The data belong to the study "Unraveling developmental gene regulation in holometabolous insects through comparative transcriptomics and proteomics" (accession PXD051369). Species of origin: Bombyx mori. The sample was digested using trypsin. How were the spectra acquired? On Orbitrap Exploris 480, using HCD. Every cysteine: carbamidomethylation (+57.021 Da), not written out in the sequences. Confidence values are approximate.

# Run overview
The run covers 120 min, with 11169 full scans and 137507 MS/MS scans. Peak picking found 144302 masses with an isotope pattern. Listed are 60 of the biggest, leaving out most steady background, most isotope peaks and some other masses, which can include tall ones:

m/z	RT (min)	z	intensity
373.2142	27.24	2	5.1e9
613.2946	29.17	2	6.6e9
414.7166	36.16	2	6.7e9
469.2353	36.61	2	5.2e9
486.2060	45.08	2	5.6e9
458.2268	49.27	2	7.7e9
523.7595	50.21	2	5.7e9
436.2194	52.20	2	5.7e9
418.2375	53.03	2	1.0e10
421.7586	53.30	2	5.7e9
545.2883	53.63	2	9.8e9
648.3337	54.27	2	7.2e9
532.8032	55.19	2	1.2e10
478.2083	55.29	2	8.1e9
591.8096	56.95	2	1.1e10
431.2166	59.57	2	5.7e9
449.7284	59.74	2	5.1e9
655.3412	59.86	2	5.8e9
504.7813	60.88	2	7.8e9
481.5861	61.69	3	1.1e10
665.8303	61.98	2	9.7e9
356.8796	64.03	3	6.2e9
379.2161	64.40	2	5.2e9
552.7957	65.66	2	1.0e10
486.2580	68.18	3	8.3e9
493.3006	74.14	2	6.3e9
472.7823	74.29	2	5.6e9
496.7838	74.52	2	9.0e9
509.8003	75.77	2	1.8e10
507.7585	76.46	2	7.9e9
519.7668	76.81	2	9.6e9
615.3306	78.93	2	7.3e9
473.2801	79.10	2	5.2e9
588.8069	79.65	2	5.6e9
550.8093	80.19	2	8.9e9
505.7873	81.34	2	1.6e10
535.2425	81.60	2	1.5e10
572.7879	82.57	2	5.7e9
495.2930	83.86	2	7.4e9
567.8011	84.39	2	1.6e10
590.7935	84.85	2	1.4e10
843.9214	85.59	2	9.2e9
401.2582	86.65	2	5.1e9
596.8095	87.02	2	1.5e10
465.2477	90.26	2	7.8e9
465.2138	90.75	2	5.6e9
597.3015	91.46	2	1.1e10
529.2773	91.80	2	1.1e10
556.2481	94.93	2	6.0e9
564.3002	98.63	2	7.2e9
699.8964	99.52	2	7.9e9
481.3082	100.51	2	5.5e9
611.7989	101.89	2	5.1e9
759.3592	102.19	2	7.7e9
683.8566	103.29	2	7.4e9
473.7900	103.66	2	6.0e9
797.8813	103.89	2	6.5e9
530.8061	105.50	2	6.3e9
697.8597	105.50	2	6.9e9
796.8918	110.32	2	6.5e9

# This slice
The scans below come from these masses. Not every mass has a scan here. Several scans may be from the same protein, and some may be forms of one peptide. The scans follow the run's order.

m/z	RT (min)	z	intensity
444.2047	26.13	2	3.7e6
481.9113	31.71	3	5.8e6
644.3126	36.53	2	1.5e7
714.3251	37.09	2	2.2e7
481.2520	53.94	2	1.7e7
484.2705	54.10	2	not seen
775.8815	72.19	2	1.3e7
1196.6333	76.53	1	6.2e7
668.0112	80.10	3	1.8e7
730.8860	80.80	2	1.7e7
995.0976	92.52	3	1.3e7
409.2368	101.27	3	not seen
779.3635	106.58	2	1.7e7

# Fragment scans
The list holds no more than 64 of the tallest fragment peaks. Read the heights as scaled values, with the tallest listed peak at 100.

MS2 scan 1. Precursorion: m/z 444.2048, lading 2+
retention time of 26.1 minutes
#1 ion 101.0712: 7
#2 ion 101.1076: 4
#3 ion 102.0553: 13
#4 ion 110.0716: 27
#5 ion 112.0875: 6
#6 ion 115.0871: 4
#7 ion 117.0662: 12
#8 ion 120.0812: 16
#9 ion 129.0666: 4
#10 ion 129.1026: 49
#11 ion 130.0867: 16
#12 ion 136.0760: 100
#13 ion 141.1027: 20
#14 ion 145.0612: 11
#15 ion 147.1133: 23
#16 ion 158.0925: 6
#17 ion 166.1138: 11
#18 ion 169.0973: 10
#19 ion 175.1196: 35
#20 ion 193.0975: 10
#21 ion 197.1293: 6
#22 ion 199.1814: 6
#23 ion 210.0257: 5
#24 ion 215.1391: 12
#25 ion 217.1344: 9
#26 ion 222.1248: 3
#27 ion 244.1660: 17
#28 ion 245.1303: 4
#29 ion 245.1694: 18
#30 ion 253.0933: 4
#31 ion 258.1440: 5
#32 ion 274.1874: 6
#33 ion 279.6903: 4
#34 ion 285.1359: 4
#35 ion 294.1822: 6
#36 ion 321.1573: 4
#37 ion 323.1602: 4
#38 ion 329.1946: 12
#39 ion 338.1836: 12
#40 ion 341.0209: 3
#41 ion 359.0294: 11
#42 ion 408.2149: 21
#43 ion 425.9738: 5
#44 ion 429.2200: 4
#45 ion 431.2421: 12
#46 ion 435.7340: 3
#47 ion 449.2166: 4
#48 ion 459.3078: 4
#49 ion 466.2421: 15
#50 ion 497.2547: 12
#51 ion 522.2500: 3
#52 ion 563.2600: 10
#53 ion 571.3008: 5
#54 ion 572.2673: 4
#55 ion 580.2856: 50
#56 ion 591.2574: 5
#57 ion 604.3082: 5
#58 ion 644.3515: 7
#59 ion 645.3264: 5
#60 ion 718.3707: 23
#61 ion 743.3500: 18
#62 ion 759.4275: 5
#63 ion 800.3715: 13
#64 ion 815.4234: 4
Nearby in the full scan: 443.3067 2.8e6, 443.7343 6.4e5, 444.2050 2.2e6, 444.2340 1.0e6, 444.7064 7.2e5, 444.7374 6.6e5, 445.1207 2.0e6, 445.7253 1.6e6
Explained peaks: 101.0712 (imm. Q); 112.0875 (imm. R-NH3); 117.0662 (a2+); 136.0760 (imm. Y); 145.0612 (b2+); 158.0925 (y1-NH3+); 175.1196 (y1+); 321.1573 (y2-NH3+); 338.1836 (y2+); 449.2166 (y3-NH3+); 466.2421 (y3+); 563.2600 (y4-NH3+); 580.2856 (y4+); 743.3500 (y5+); 800.3715 (y6+)
Proposed sequence: SGYNQYR, 99%

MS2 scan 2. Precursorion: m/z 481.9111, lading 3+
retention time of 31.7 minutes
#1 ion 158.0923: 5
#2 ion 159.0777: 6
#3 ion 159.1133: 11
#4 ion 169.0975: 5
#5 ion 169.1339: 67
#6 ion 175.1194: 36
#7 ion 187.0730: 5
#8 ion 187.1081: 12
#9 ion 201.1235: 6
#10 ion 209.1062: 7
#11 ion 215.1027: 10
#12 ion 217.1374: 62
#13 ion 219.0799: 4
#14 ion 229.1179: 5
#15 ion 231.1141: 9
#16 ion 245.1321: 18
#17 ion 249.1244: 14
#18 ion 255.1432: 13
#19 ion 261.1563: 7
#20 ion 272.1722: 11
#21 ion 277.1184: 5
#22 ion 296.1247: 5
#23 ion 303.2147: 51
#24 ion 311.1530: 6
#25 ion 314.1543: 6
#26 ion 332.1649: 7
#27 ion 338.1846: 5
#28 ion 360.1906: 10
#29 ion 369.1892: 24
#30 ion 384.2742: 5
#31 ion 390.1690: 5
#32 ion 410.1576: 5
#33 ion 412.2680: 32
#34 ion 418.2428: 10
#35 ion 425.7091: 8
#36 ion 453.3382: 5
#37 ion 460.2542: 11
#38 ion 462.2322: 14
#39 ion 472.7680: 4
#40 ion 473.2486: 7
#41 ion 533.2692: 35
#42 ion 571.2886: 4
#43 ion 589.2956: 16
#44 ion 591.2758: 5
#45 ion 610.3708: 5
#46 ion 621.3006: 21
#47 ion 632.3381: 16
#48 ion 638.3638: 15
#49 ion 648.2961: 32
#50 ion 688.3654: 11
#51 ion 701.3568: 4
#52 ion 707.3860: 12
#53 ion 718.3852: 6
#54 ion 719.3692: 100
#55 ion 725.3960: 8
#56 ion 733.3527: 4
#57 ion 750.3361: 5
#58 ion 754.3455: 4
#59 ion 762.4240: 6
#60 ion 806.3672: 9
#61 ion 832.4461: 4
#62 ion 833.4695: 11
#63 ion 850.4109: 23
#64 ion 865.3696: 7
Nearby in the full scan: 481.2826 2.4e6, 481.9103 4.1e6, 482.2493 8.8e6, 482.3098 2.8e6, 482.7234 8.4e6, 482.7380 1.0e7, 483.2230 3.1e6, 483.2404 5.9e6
Explained peaks: 158.0923 (y1-NH3+); 175.1194 (y1+); 384.2742 (a4+); 412.2680 (b4+); 462.2322 (y4+); 591.2758 (y5+); 610.3708 (a6+); 638.3638 (b6+); 648.2961 (y6+); 707.3860 (b7-H2O+); 725.3960 (b7+); 806.3672 (y8+)
Proposed sequence: RLAAPESAGESAER, 99%

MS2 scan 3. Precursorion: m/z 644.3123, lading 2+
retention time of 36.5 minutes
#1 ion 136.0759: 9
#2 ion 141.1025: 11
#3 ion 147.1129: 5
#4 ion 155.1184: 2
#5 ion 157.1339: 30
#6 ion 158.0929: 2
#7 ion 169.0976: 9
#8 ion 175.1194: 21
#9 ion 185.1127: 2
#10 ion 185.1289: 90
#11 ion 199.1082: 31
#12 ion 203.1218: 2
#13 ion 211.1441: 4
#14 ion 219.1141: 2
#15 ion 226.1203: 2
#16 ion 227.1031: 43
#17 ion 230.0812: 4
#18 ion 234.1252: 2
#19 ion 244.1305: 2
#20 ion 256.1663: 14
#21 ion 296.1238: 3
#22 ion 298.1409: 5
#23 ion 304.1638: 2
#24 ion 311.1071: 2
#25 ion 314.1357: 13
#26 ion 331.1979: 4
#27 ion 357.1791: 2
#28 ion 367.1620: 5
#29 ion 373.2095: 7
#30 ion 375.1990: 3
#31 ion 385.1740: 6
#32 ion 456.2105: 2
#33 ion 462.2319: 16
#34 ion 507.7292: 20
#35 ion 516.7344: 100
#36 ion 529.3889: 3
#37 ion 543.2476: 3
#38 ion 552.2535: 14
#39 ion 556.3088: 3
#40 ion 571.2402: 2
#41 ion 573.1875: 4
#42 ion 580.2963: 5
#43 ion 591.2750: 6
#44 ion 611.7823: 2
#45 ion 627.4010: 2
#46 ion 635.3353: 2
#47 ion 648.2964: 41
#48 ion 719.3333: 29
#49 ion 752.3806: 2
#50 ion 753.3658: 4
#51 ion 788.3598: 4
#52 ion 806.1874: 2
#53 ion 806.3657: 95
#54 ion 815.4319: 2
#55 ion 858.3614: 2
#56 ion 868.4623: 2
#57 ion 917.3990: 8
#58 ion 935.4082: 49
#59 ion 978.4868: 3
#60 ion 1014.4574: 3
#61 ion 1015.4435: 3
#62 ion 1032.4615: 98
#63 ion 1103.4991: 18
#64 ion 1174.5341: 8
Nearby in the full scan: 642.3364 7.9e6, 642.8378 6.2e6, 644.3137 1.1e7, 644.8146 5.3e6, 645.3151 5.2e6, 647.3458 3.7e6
Compared with scan 2, this peptide measures about 156.10 Da lighter. Shared peaks include scan 2's y1+, y4+, y5+, y6+ and y8+. Shifted by that mass: scan 2's b4+ to 256.1663 (b3+ here).
Explained peaks: 141.1025 (internal AP-CO); 157.1339 (a2+); 158.0929 (y1-NH3+); 169.0976 (internal AP); 175.1194 (y1+); 185.1289 (b2+); 199.1082 (internal PE-CO); 227.1031 (internal PE); 256.1663 (b3+); 296.1238 (internal PES-H2O); 298.1409 (internal APE); 304.1638 (y2+); 314.1357 (internal PES); 375.1990 (y3+); 385.1740 (internal APES); 462.2319 (y4+); 507.7292 (y10-H2O++); 516.7344 (y10++); 543.2476 (y11-H2O++); 552.2535 (y11++); 571.2402 (internal PESAGE); 591.2750 (y5+); 648.2964 (y6+); 719.3333 (y7+); 788.3598 (y8-H2O+); 806.3657 (y8+); 917.3990 (y9-H2O+); 935.4082 (y9+); 1014.4574 (y10-H2O+); 1015.4435 (y10-NH3+); 1032.4615 (y10+); 1103.4991 (y11+); 1174.5341 (y12+)
Proposed sequence: LAAPESAGESAER, 99%

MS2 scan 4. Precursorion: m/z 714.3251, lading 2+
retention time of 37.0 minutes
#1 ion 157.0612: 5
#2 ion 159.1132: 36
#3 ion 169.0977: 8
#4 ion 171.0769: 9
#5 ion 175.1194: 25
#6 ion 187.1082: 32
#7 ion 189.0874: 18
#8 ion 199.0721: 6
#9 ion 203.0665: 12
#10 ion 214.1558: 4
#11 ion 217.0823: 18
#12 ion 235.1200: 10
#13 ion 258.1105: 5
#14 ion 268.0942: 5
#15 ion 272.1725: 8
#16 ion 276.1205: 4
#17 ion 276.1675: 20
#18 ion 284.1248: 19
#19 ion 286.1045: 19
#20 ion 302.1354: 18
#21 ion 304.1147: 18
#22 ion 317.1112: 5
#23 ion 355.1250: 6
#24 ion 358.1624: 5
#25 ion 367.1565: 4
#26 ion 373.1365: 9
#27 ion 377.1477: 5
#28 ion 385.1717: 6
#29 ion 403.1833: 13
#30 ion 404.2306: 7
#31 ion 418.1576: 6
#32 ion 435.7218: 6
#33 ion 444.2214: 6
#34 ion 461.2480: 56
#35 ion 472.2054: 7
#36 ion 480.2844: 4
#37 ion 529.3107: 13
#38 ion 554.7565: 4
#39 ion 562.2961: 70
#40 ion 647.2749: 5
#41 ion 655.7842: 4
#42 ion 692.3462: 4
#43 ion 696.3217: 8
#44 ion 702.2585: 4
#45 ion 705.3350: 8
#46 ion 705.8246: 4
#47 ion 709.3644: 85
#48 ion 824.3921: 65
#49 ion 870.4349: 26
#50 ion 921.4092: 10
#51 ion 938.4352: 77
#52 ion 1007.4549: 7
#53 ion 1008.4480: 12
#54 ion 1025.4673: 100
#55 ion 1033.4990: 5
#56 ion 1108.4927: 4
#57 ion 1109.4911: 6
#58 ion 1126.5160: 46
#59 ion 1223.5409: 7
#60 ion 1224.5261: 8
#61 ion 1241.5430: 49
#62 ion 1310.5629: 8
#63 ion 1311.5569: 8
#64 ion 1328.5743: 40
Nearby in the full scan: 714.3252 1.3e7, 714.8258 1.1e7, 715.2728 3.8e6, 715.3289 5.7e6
Explained peaks: 159.1132 (a2+); 169.0977 (b2-H2O+); 171.0769 (internal TS-H2O); 175.1194 (y1+); 187.1082 (b2+); 189.0874 (internal TS); 199.0721 (internal DT-H2O); 203.0665 (internal SD); 217.0823 (internal DT); 276.1675 (y2+); 284.1248 (b3-H2O+); 286.1045 (internal SDT-H2O); 302.1354 (b3+); 304.1147 (internal SDT); 317.1112 (internal SND); 377.1477 (internal NDF); 385.1717 (b4-H2O+); 403.1833 (b4+); 404.2306 (y3+); 418.1576 (internal DTSN); 444.2214 (y4-NH3+); 461.2480 (y4+); 472.2054 (b5-H2O+); 554.7565 (y10-H2O++); 562.2961 (y5+); 655.7842 (y12-H2O++); 702.2585 (b7-NH3+); 709.3644 (y6+); 824.3921 (y7+); 921.4092 (y8-NH3+); 938.4352 (y8+); 1007.4549 (y9-H2O+); 1008.4480 (y9-NH3+); 1025.4673 (y9+); 1109.4911 (y10-NH3+); 1126.5160 (y10+); 1223.5409 (y11-H2O+); 1224.5261 (y11-NH3+); 1241.5430 (y11+); 1310.5629 (y12-H2O+); 1311.5569 (y12-NH3+); 1328.5743 (y12+)
Proposed sequence: VSDTSNDFTGQTR, 99%

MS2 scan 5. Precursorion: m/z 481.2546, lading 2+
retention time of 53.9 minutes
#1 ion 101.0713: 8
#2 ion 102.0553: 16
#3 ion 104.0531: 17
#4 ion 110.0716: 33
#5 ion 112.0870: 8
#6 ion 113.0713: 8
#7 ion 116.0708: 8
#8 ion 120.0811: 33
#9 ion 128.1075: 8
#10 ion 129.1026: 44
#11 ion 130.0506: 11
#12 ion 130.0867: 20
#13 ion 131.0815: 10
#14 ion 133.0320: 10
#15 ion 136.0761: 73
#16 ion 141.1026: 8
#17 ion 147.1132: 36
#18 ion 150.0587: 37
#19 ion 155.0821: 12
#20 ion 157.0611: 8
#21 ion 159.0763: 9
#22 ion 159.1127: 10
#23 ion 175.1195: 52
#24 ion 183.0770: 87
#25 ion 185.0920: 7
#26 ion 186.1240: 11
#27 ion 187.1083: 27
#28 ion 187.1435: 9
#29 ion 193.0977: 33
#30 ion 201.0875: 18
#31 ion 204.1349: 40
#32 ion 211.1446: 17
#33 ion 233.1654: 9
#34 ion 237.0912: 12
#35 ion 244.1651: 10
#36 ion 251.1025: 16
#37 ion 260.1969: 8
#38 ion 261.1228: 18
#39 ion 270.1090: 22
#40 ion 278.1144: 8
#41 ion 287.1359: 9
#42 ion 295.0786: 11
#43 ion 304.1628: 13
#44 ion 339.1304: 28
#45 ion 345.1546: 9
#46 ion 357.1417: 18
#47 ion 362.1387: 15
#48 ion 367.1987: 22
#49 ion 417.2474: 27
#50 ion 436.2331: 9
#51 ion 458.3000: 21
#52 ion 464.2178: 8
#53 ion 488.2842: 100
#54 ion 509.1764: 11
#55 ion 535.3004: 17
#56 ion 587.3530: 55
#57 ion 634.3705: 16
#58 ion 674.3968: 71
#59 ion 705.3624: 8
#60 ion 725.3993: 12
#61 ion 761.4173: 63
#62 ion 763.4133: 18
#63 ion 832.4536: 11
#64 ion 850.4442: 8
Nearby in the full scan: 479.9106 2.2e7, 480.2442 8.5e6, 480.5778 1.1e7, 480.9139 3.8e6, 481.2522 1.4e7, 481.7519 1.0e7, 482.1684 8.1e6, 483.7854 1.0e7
Explained peaks: 102.0553 (a1+); 112.0870 (imm. R-NH3); 130.0506 (b1+); 175.1195 (y1+); 183.0770 (b2-H2O+); 201.0875 (b2+); 270.1090 (b3-H2O+); 287.1359 (y2-NH3+); 304.1628 (y2+); 357.1417 (b4-H2O+); 417.2474 (y3+); 488.2842 (y4+); 587.3530 (y5+); 761.4173 (y7+); 832.4536 (y8+)
Proposed sequence: (ac)-SASSVALER, 90%

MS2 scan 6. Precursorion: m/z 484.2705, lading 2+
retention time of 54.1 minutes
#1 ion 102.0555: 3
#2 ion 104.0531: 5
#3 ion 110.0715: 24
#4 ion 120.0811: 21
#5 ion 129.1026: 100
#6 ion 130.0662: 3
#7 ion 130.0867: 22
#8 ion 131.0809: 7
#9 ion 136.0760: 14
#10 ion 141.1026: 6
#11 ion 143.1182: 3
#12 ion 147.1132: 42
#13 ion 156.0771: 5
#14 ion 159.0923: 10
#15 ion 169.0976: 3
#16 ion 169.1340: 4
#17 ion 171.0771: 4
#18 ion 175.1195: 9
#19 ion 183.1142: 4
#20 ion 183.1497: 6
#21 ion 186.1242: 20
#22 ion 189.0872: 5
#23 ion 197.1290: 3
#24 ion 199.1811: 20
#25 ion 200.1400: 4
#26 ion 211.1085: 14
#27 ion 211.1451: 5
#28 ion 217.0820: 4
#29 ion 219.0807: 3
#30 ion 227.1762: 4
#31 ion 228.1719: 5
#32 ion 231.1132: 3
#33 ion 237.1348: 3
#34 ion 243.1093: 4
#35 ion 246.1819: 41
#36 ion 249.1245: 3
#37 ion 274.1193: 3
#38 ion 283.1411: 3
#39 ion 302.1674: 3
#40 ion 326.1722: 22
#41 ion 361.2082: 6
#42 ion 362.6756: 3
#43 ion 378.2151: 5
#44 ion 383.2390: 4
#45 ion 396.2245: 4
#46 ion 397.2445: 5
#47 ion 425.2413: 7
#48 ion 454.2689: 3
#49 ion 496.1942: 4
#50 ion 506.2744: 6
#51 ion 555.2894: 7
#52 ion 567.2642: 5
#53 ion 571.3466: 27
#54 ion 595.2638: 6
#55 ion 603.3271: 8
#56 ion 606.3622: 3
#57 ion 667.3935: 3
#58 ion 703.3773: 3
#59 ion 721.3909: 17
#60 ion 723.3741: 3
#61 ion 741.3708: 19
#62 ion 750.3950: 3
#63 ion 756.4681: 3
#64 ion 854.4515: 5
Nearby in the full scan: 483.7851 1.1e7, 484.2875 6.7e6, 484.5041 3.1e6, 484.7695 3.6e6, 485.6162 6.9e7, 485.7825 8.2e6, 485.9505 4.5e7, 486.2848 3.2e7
Explained peaks: 110.0715 (imm. H); 129.1026 (y1-H2O+); 130.0867 (y1-NH3+); 147.1132 (y1+); 159.0923 (imm. W); 199.1811 (a2+); 227.1762 (b2+); 228.1719 (y2-H2O+); 246.1819 (y2+); 362.6756 (y6-NH3++); 383.2390 (y3+); 496.1942 (internal WGDH); 555.2894 (y5+); 741.3708 (y6+); 854.4515 (y7+)
Proposed sequence: LLWGDHVK, 99%

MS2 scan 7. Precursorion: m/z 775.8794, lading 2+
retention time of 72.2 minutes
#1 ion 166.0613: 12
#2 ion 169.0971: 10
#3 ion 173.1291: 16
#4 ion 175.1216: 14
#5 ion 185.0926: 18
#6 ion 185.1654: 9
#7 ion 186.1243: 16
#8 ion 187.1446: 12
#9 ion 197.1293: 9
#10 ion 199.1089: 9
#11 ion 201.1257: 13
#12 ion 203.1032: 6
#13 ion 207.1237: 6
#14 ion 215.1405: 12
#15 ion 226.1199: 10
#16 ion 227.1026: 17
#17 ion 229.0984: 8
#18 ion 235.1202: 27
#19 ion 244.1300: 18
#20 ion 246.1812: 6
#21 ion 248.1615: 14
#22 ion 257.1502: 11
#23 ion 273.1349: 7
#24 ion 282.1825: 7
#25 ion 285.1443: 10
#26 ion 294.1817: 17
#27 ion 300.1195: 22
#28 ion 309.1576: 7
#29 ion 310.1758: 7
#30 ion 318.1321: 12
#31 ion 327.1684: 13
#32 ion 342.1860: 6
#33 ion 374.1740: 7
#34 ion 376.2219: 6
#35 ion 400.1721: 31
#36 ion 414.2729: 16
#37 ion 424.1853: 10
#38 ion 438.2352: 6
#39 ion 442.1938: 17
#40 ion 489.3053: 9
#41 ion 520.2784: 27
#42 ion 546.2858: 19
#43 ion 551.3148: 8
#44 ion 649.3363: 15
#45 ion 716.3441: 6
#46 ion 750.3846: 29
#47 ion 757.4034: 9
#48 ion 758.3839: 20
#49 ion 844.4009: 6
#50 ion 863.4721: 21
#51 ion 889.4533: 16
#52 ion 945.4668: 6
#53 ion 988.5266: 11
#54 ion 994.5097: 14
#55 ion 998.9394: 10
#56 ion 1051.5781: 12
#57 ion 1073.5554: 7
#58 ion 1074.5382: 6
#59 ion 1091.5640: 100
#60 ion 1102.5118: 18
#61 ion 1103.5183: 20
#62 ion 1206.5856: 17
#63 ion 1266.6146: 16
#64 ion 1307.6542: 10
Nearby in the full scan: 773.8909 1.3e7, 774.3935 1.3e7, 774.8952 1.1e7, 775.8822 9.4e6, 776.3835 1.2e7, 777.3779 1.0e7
Explained peaks: 226.1199 (b3-H2O+); 244.1300 (b3+); 248.1615 (y2+); 300.1195 (internal TTD-H2O); 318.1321 (internal TTD); 327.1684 (b4-H2O+); 342.1860 (internal PML); 376.2219 (y3+); 442.1938 (b5-H2O+); 489.3053 (y4+); 546.2858 (y9++); 649.3363 (y5+); 750.3846 (y6+); 863.4721 (y7+); 994.5097 (y8+); 1073.5554 (y9-H2O+); 1074.5382 (y9-NH3+); 1091.5640 (y9+); 1206.5856 (y10+)
Proposed sequence: AATTDPMLTCLQTK, 99%

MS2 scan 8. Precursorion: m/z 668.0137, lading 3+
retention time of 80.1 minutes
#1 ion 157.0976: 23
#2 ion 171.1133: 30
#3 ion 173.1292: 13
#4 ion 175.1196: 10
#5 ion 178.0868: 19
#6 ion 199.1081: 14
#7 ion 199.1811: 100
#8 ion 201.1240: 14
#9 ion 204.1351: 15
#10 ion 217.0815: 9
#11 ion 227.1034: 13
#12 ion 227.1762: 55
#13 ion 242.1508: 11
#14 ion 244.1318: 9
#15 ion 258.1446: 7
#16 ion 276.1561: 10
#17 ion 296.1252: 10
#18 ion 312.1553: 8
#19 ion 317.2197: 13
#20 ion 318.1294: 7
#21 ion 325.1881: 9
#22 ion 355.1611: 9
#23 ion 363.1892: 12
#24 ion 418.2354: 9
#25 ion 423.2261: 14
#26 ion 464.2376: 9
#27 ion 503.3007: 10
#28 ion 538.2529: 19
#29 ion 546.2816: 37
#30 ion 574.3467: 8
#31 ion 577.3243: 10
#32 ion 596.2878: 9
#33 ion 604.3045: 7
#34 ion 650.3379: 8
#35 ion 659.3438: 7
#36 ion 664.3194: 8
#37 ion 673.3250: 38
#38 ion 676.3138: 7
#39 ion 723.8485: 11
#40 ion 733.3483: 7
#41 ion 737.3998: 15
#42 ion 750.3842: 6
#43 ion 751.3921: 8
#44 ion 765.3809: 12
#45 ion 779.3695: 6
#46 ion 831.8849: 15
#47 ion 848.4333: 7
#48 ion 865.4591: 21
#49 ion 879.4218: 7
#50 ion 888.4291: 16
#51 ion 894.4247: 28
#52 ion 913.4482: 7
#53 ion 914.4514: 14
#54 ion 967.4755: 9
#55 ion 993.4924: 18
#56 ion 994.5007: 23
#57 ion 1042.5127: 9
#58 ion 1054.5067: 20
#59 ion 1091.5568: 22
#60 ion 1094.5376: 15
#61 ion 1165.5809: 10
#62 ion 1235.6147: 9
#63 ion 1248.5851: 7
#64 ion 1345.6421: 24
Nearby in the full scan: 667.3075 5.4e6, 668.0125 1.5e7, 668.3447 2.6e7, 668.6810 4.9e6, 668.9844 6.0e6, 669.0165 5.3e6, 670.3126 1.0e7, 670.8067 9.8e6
Explained peaks: 199.1811 (a2+); 227.1762 (b2+); 258.1446 (y2-H2O+); 276.1561 (y2+); 318.1294 (internal SET); 363.1892 (y3+); 464.2376 (y4+); 577.3243 (y5+); 596.2878 (y10++); 664.3194 (y12-H2O++); 673.3250 (y12++); 723.8485 (y13++); 779.3695 (y14-H2O++); 831.8849 (y15++); 879.4218 (y16-H2O++); 888.4291 (y16++); 967.4755 (y8+); 1054.5067 (y9+); 1248.5851 (y11+); 1345.6421 (y12+)
Proposed sequence: ILLSETPGHSFQDLTSEK, 90%
Likely interfering peptide: GLATVENLDFEK (2+, m/z 668.35): 171.1133 (b2+); 242.1508 (b3+); 423.2261 (y3+); 538.2529 (y4+); 765.3809 (y6+); 894.4247 (y7+); 993.4924 (y8+); 1094.5376 (y9+); 1165.5809 (y10+)

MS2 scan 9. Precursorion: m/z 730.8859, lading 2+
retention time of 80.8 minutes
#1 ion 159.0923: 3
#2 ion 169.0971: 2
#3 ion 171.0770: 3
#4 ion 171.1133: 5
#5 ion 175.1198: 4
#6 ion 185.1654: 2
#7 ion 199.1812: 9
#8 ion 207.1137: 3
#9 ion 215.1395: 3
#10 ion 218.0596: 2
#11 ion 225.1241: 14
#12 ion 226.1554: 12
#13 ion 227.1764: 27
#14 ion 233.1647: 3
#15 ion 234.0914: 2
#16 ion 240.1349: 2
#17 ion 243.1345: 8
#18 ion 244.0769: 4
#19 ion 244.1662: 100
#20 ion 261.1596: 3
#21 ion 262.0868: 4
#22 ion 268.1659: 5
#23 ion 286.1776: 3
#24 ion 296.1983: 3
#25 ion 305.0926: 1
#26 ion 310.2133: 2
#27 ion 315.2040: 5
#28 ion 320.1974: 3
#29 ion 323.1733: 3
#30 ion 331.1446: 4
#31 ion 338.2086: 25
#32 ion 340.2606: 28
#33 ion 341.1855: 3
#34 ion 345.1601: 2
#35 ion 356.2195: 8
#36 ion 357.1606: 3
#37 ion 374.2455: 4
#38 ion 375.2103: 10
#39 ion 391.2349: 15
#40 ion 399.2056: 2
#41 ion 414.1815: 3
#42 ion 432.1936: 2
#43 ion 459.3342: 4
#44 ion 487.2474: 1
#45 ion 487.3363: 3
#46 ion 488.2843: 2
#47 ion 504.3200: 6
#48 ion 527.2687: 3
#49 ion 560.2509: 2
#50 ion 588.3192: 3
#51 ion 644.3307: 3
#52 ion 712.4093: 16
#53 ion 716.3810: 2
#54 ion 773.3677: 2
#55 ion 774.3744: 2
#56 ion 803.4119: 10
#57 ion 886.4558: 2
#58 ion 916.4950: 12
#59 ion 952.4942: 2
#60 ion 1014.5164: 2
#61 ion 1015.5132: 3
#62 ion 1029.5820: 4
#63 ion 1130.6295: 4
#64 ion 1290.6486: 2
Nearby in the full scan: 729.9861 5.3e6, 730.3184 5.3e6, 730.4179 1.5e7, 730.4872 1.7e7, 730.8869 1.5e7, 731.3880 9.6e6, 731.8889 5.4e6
Explained peaks: 171.1133 (b2+); 226.1554 (y2-H2O+); 244.1662 (y2+); 315.2040 (y3+); 331.1446 (b3+); 345.1601 (internal CLA); 414.1815 (b4-H2O+); 432.1936 (b4+); 527.2687 (b5-H2O+); 588.3192 (y5+); 716.3810 (y6+); 803.4119 (y7+); 916.4950 (y8+); 1029.5820 (y9+); 1130.6295 (y10+); 1290.6486 (y11+)
Proposed sequence: AVCTILSQCLAPK, 99%
Likely interfering peptide: CGSCWSFSTTGALEGQHFR (3+, m/z 729.98): 175.1198 (y1+); 218.0596 (b2+); 305.0926 (b3+); 644.3307 (y5+); 773.3677 (y6+); 886.4558 (y7+); 1014.5164 (y9+)

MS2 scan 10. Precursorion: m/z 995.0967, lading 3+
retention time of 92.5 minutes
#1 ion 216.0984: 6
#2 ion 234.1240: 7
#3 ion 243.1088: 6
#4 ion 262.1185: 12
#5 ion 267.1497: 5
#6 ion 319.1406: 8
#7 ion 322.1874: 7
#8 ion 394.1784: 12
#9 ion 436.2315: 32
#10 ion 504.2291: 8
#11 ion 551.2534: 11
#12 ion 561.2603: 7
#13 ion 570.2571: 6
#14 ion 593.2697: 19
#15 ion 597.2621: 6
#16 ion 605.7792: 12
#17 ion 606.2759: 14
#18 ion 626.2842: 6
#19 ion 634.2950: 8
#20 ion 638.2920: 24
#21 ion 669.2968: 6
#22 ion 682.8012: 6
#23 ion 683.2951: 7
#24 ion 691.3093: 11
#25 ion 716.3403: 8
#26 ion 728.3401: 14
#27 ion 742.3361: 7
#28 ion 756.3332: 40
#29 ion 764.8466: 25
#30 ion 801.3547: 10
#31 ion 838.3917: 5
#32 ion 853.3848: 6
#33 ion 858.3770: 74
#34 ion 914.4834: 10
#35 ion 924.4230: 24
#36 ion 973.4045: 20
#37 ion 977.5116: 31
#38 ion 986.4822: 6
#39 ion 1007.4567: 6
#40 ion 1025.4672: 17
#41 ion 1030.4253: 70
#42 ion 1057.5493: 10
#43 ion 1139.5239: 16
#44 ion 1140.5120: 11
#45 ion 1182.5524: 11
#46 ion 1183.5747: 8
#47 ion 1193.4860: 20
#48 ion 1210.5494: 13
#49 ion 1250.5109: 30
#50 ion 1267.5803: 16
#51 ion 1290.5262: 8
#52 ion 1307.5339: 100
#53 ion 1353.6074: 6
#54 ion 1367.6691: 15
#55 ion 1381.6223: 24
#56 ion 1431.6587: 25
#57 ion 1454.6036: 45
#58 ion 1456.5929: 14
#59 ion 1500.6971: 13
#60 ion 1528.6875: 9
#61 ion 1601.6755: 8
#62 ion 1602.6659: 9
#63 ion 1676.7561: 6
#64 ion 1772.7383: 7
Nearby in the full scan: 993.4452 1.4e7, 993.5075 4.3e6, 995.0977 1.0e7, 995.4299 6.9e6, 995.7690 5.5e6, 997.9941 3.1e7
Explained peaks: 216.0984 (internal TN); 234.1240 (internal NF-CO); 243.1088 (internal NAG); 262.1185 (internal NF); 319.1406 (internal GNF); 322.1874 (y2+); 436.2315 (y3+); 504.2291 (b9-H2O++); 551.2534 (y4+); 561.2603 (b10-H2O++); 570.2571 (b10++); 593.2697 (b5+); 597.2621 (b11-NH3++); 605.7792 (b11++); 606.2759 (b11++ isotope); 634.2950 (b12++); 638.2920 (y5+); 682.8012 (b13-NH3++); 691.3093 (b13++); 728.3401 (a6+); 756.3332 (b6+); 764.8466 (b14++); 801.3547 (y6+); 853.3848 (b7+); 858.3770 (y7+); 924.4230 (b8+); 973.4045 (y8+); 1007.4567 (b9-H2O+); 1025.4672 (b9+); 1030.4253 (y9+); 1139.5239 (b10+); 1182.5524 (a11+); 1193.4860 (y10+); 1210.5494 (b11+); 1250.5109 (y11+); 1267.5803 (b12+); 1307.5339 (y12+); 1381.6223 (b13+); 1454.6036 (y13+); 1500.6971 (a14+); 1528.6875 (b14+); 1601.6755 (y14+); 1602.6659 (y14+ isotope); 1772.7383 (y16+)
Proposed sequence: SSFDRYPATNAGNFFGGYGDGYSDNFR isolated at M+1, 99%

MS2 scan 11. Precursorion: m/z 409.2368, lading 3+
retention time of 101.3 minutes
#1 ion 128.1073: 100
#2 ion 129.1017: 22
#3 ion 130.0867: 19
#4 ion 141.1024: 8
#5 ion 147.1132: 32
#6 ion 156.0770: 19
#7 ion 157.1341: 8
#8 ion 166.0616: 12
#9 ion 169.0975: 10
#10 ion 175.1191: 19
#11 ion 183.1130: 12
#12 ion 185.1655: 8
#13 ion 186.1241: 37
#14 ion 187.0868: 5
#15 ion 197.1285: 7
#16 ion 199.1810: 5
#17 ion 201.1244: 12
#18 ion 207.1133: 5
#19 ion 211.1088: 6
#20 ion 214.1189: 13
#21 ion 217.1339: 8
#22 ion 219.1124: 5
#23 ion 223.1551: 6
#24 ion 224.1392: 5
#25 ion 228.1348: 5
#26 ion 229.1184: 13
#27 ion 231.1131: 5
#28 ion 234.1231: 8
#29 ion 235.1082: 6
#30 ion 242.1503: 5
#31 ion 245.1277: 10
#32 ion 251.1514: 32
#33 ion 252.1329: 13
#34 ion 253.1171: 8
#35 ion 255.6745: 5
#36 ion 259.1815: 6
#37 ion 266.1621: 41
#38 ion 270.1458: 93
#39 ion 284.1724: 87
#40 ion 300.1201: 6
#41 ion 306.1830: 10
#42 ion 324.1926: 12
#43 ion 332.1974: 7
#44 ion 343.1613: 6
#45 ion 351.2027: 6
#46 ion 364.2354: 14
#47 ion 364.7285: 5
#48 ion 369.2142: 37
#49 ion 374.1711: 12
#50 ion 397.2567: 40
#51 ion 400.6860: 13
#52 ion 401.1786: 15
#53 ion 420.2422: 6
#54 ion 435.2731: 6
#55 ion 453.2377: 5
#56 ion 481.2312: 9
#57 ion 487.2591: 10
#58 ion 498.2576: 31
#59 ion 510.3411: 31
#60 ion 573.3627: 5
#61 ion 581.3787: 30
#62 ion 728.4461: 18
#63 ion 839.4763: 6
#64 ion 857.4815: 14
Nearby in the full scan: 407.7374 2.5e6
Explained peaks: none
Proposed sequence: unidentified

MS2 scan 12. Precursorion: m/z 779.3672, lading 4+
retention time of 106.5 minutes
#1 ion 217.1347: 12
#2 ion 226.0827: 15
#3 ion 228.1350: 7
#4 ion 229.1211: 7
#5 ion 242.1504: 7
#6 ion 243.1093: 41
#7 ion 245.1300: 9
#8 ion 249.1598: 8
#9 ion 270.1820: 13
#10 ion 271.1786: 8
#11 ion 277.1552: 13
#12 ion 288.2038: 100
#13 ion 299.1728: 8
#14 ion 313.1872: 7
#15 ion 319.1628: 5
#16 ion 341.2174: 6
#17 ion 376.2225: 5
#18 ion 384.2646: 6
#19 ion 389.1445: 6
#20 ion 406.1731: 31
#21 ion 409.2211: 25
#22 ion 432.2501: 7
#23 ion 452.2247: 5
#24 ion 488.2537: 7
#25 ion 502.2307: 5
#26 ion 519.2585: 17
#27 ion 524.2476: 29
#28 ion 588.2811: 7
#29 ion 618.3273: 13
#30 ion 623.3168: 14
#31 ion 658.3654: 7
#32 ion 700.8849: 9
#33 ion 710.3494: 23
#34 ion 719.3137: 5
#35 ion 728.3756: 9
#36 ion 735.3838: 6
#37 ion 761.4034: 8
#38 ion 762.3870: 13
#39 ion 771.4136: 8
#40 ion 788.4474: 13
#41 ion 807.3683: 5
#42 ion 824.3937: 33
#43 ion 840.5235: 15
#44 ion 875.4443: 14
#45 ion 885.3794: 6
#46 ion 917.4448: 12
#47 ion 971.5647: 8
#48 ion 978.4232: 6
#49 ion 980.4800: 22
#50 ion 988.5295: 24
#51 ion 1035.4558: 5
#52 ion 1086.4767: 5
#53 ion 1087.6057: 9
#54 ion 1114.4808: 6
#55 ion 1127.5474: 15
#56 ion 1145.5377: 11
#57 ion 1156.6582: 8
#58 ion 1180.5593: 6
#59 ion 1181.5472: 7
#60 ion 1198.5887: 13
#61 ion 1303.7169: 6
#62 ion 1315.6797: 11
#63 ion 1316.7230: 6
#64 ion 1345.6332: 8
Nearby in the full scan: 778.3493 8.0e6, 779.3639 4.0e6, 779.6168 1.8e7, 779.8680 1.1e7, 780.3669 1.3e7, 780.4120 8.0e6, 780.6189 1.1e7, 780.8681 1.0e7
Explained peaks: none
Proposed sequence: no confident match

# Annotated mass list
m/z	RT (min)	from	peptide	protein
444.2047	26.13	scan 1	SGYNQYR	Cuticle protein (A0A8R2M522)
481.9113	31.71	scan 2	RLAAPESAGESAER	Ubiquitin carboxyl-terminal hydrolase MINDY (A0A8R2AM44)
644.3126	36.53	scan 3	LAAPESAGESAER	Ubiquitin carboxyl-terminal hydrolase MINDY (A0A8R2AM44)
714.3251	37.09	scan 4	VSDTSNDFTGQTR	Cuticle protein (A0A8R2M522)
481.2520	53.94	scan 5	(ac)-SASSVALER	Ubiquitin carboxyl-terminal hydrolase MINDY (A0A8R2AM44)
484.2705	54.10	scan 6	LLWGDHVK	Ubiquitin carboxyl-terminal hydrolase MINDY (A0A8R2AM44)
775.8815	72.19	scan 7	AATTDPMLTCLQTK	Ubiquitin carboxyl-terminal hydrolase MINDY (A0A8R2AM44)
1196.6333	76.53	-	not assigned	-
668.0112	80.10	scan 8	ILLSETPGHSFQDLTSEK	Ubiquitin carboxyl-terminal hydrolase MINDY (A0A8R2AM44)
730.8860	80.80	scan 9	AVCTILSQCLAPK	Ubiquitin carboxyl-terminal hydrolase MINDY (A0A8R2AM44)
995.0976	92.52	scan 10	SSFDRYPATNAGNFFGGYGDGYSDNFR isolated at M+1	Cuticle protein (A0A8R2M522)
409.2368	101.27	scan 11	not assigned	-
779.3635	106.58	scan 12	not assigned	-

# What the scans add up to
- Scans 1, 4 and 10: 3 peptides of Cuticle protein (A0A8R2M522). These scans cover residues 21-33 and 150-183 of its 199 residues.
- Scans 2, 3, 5, 6, 7, 8 and 9: 7 peptides of Ubiquitin carboxyl-terminal hydrolase MINDY (101740373, A0A8R2AM44). These scans cover residues 2-10, 18-25, 67-84, 92-104, 286-299 and 402-415 of its 432 residues.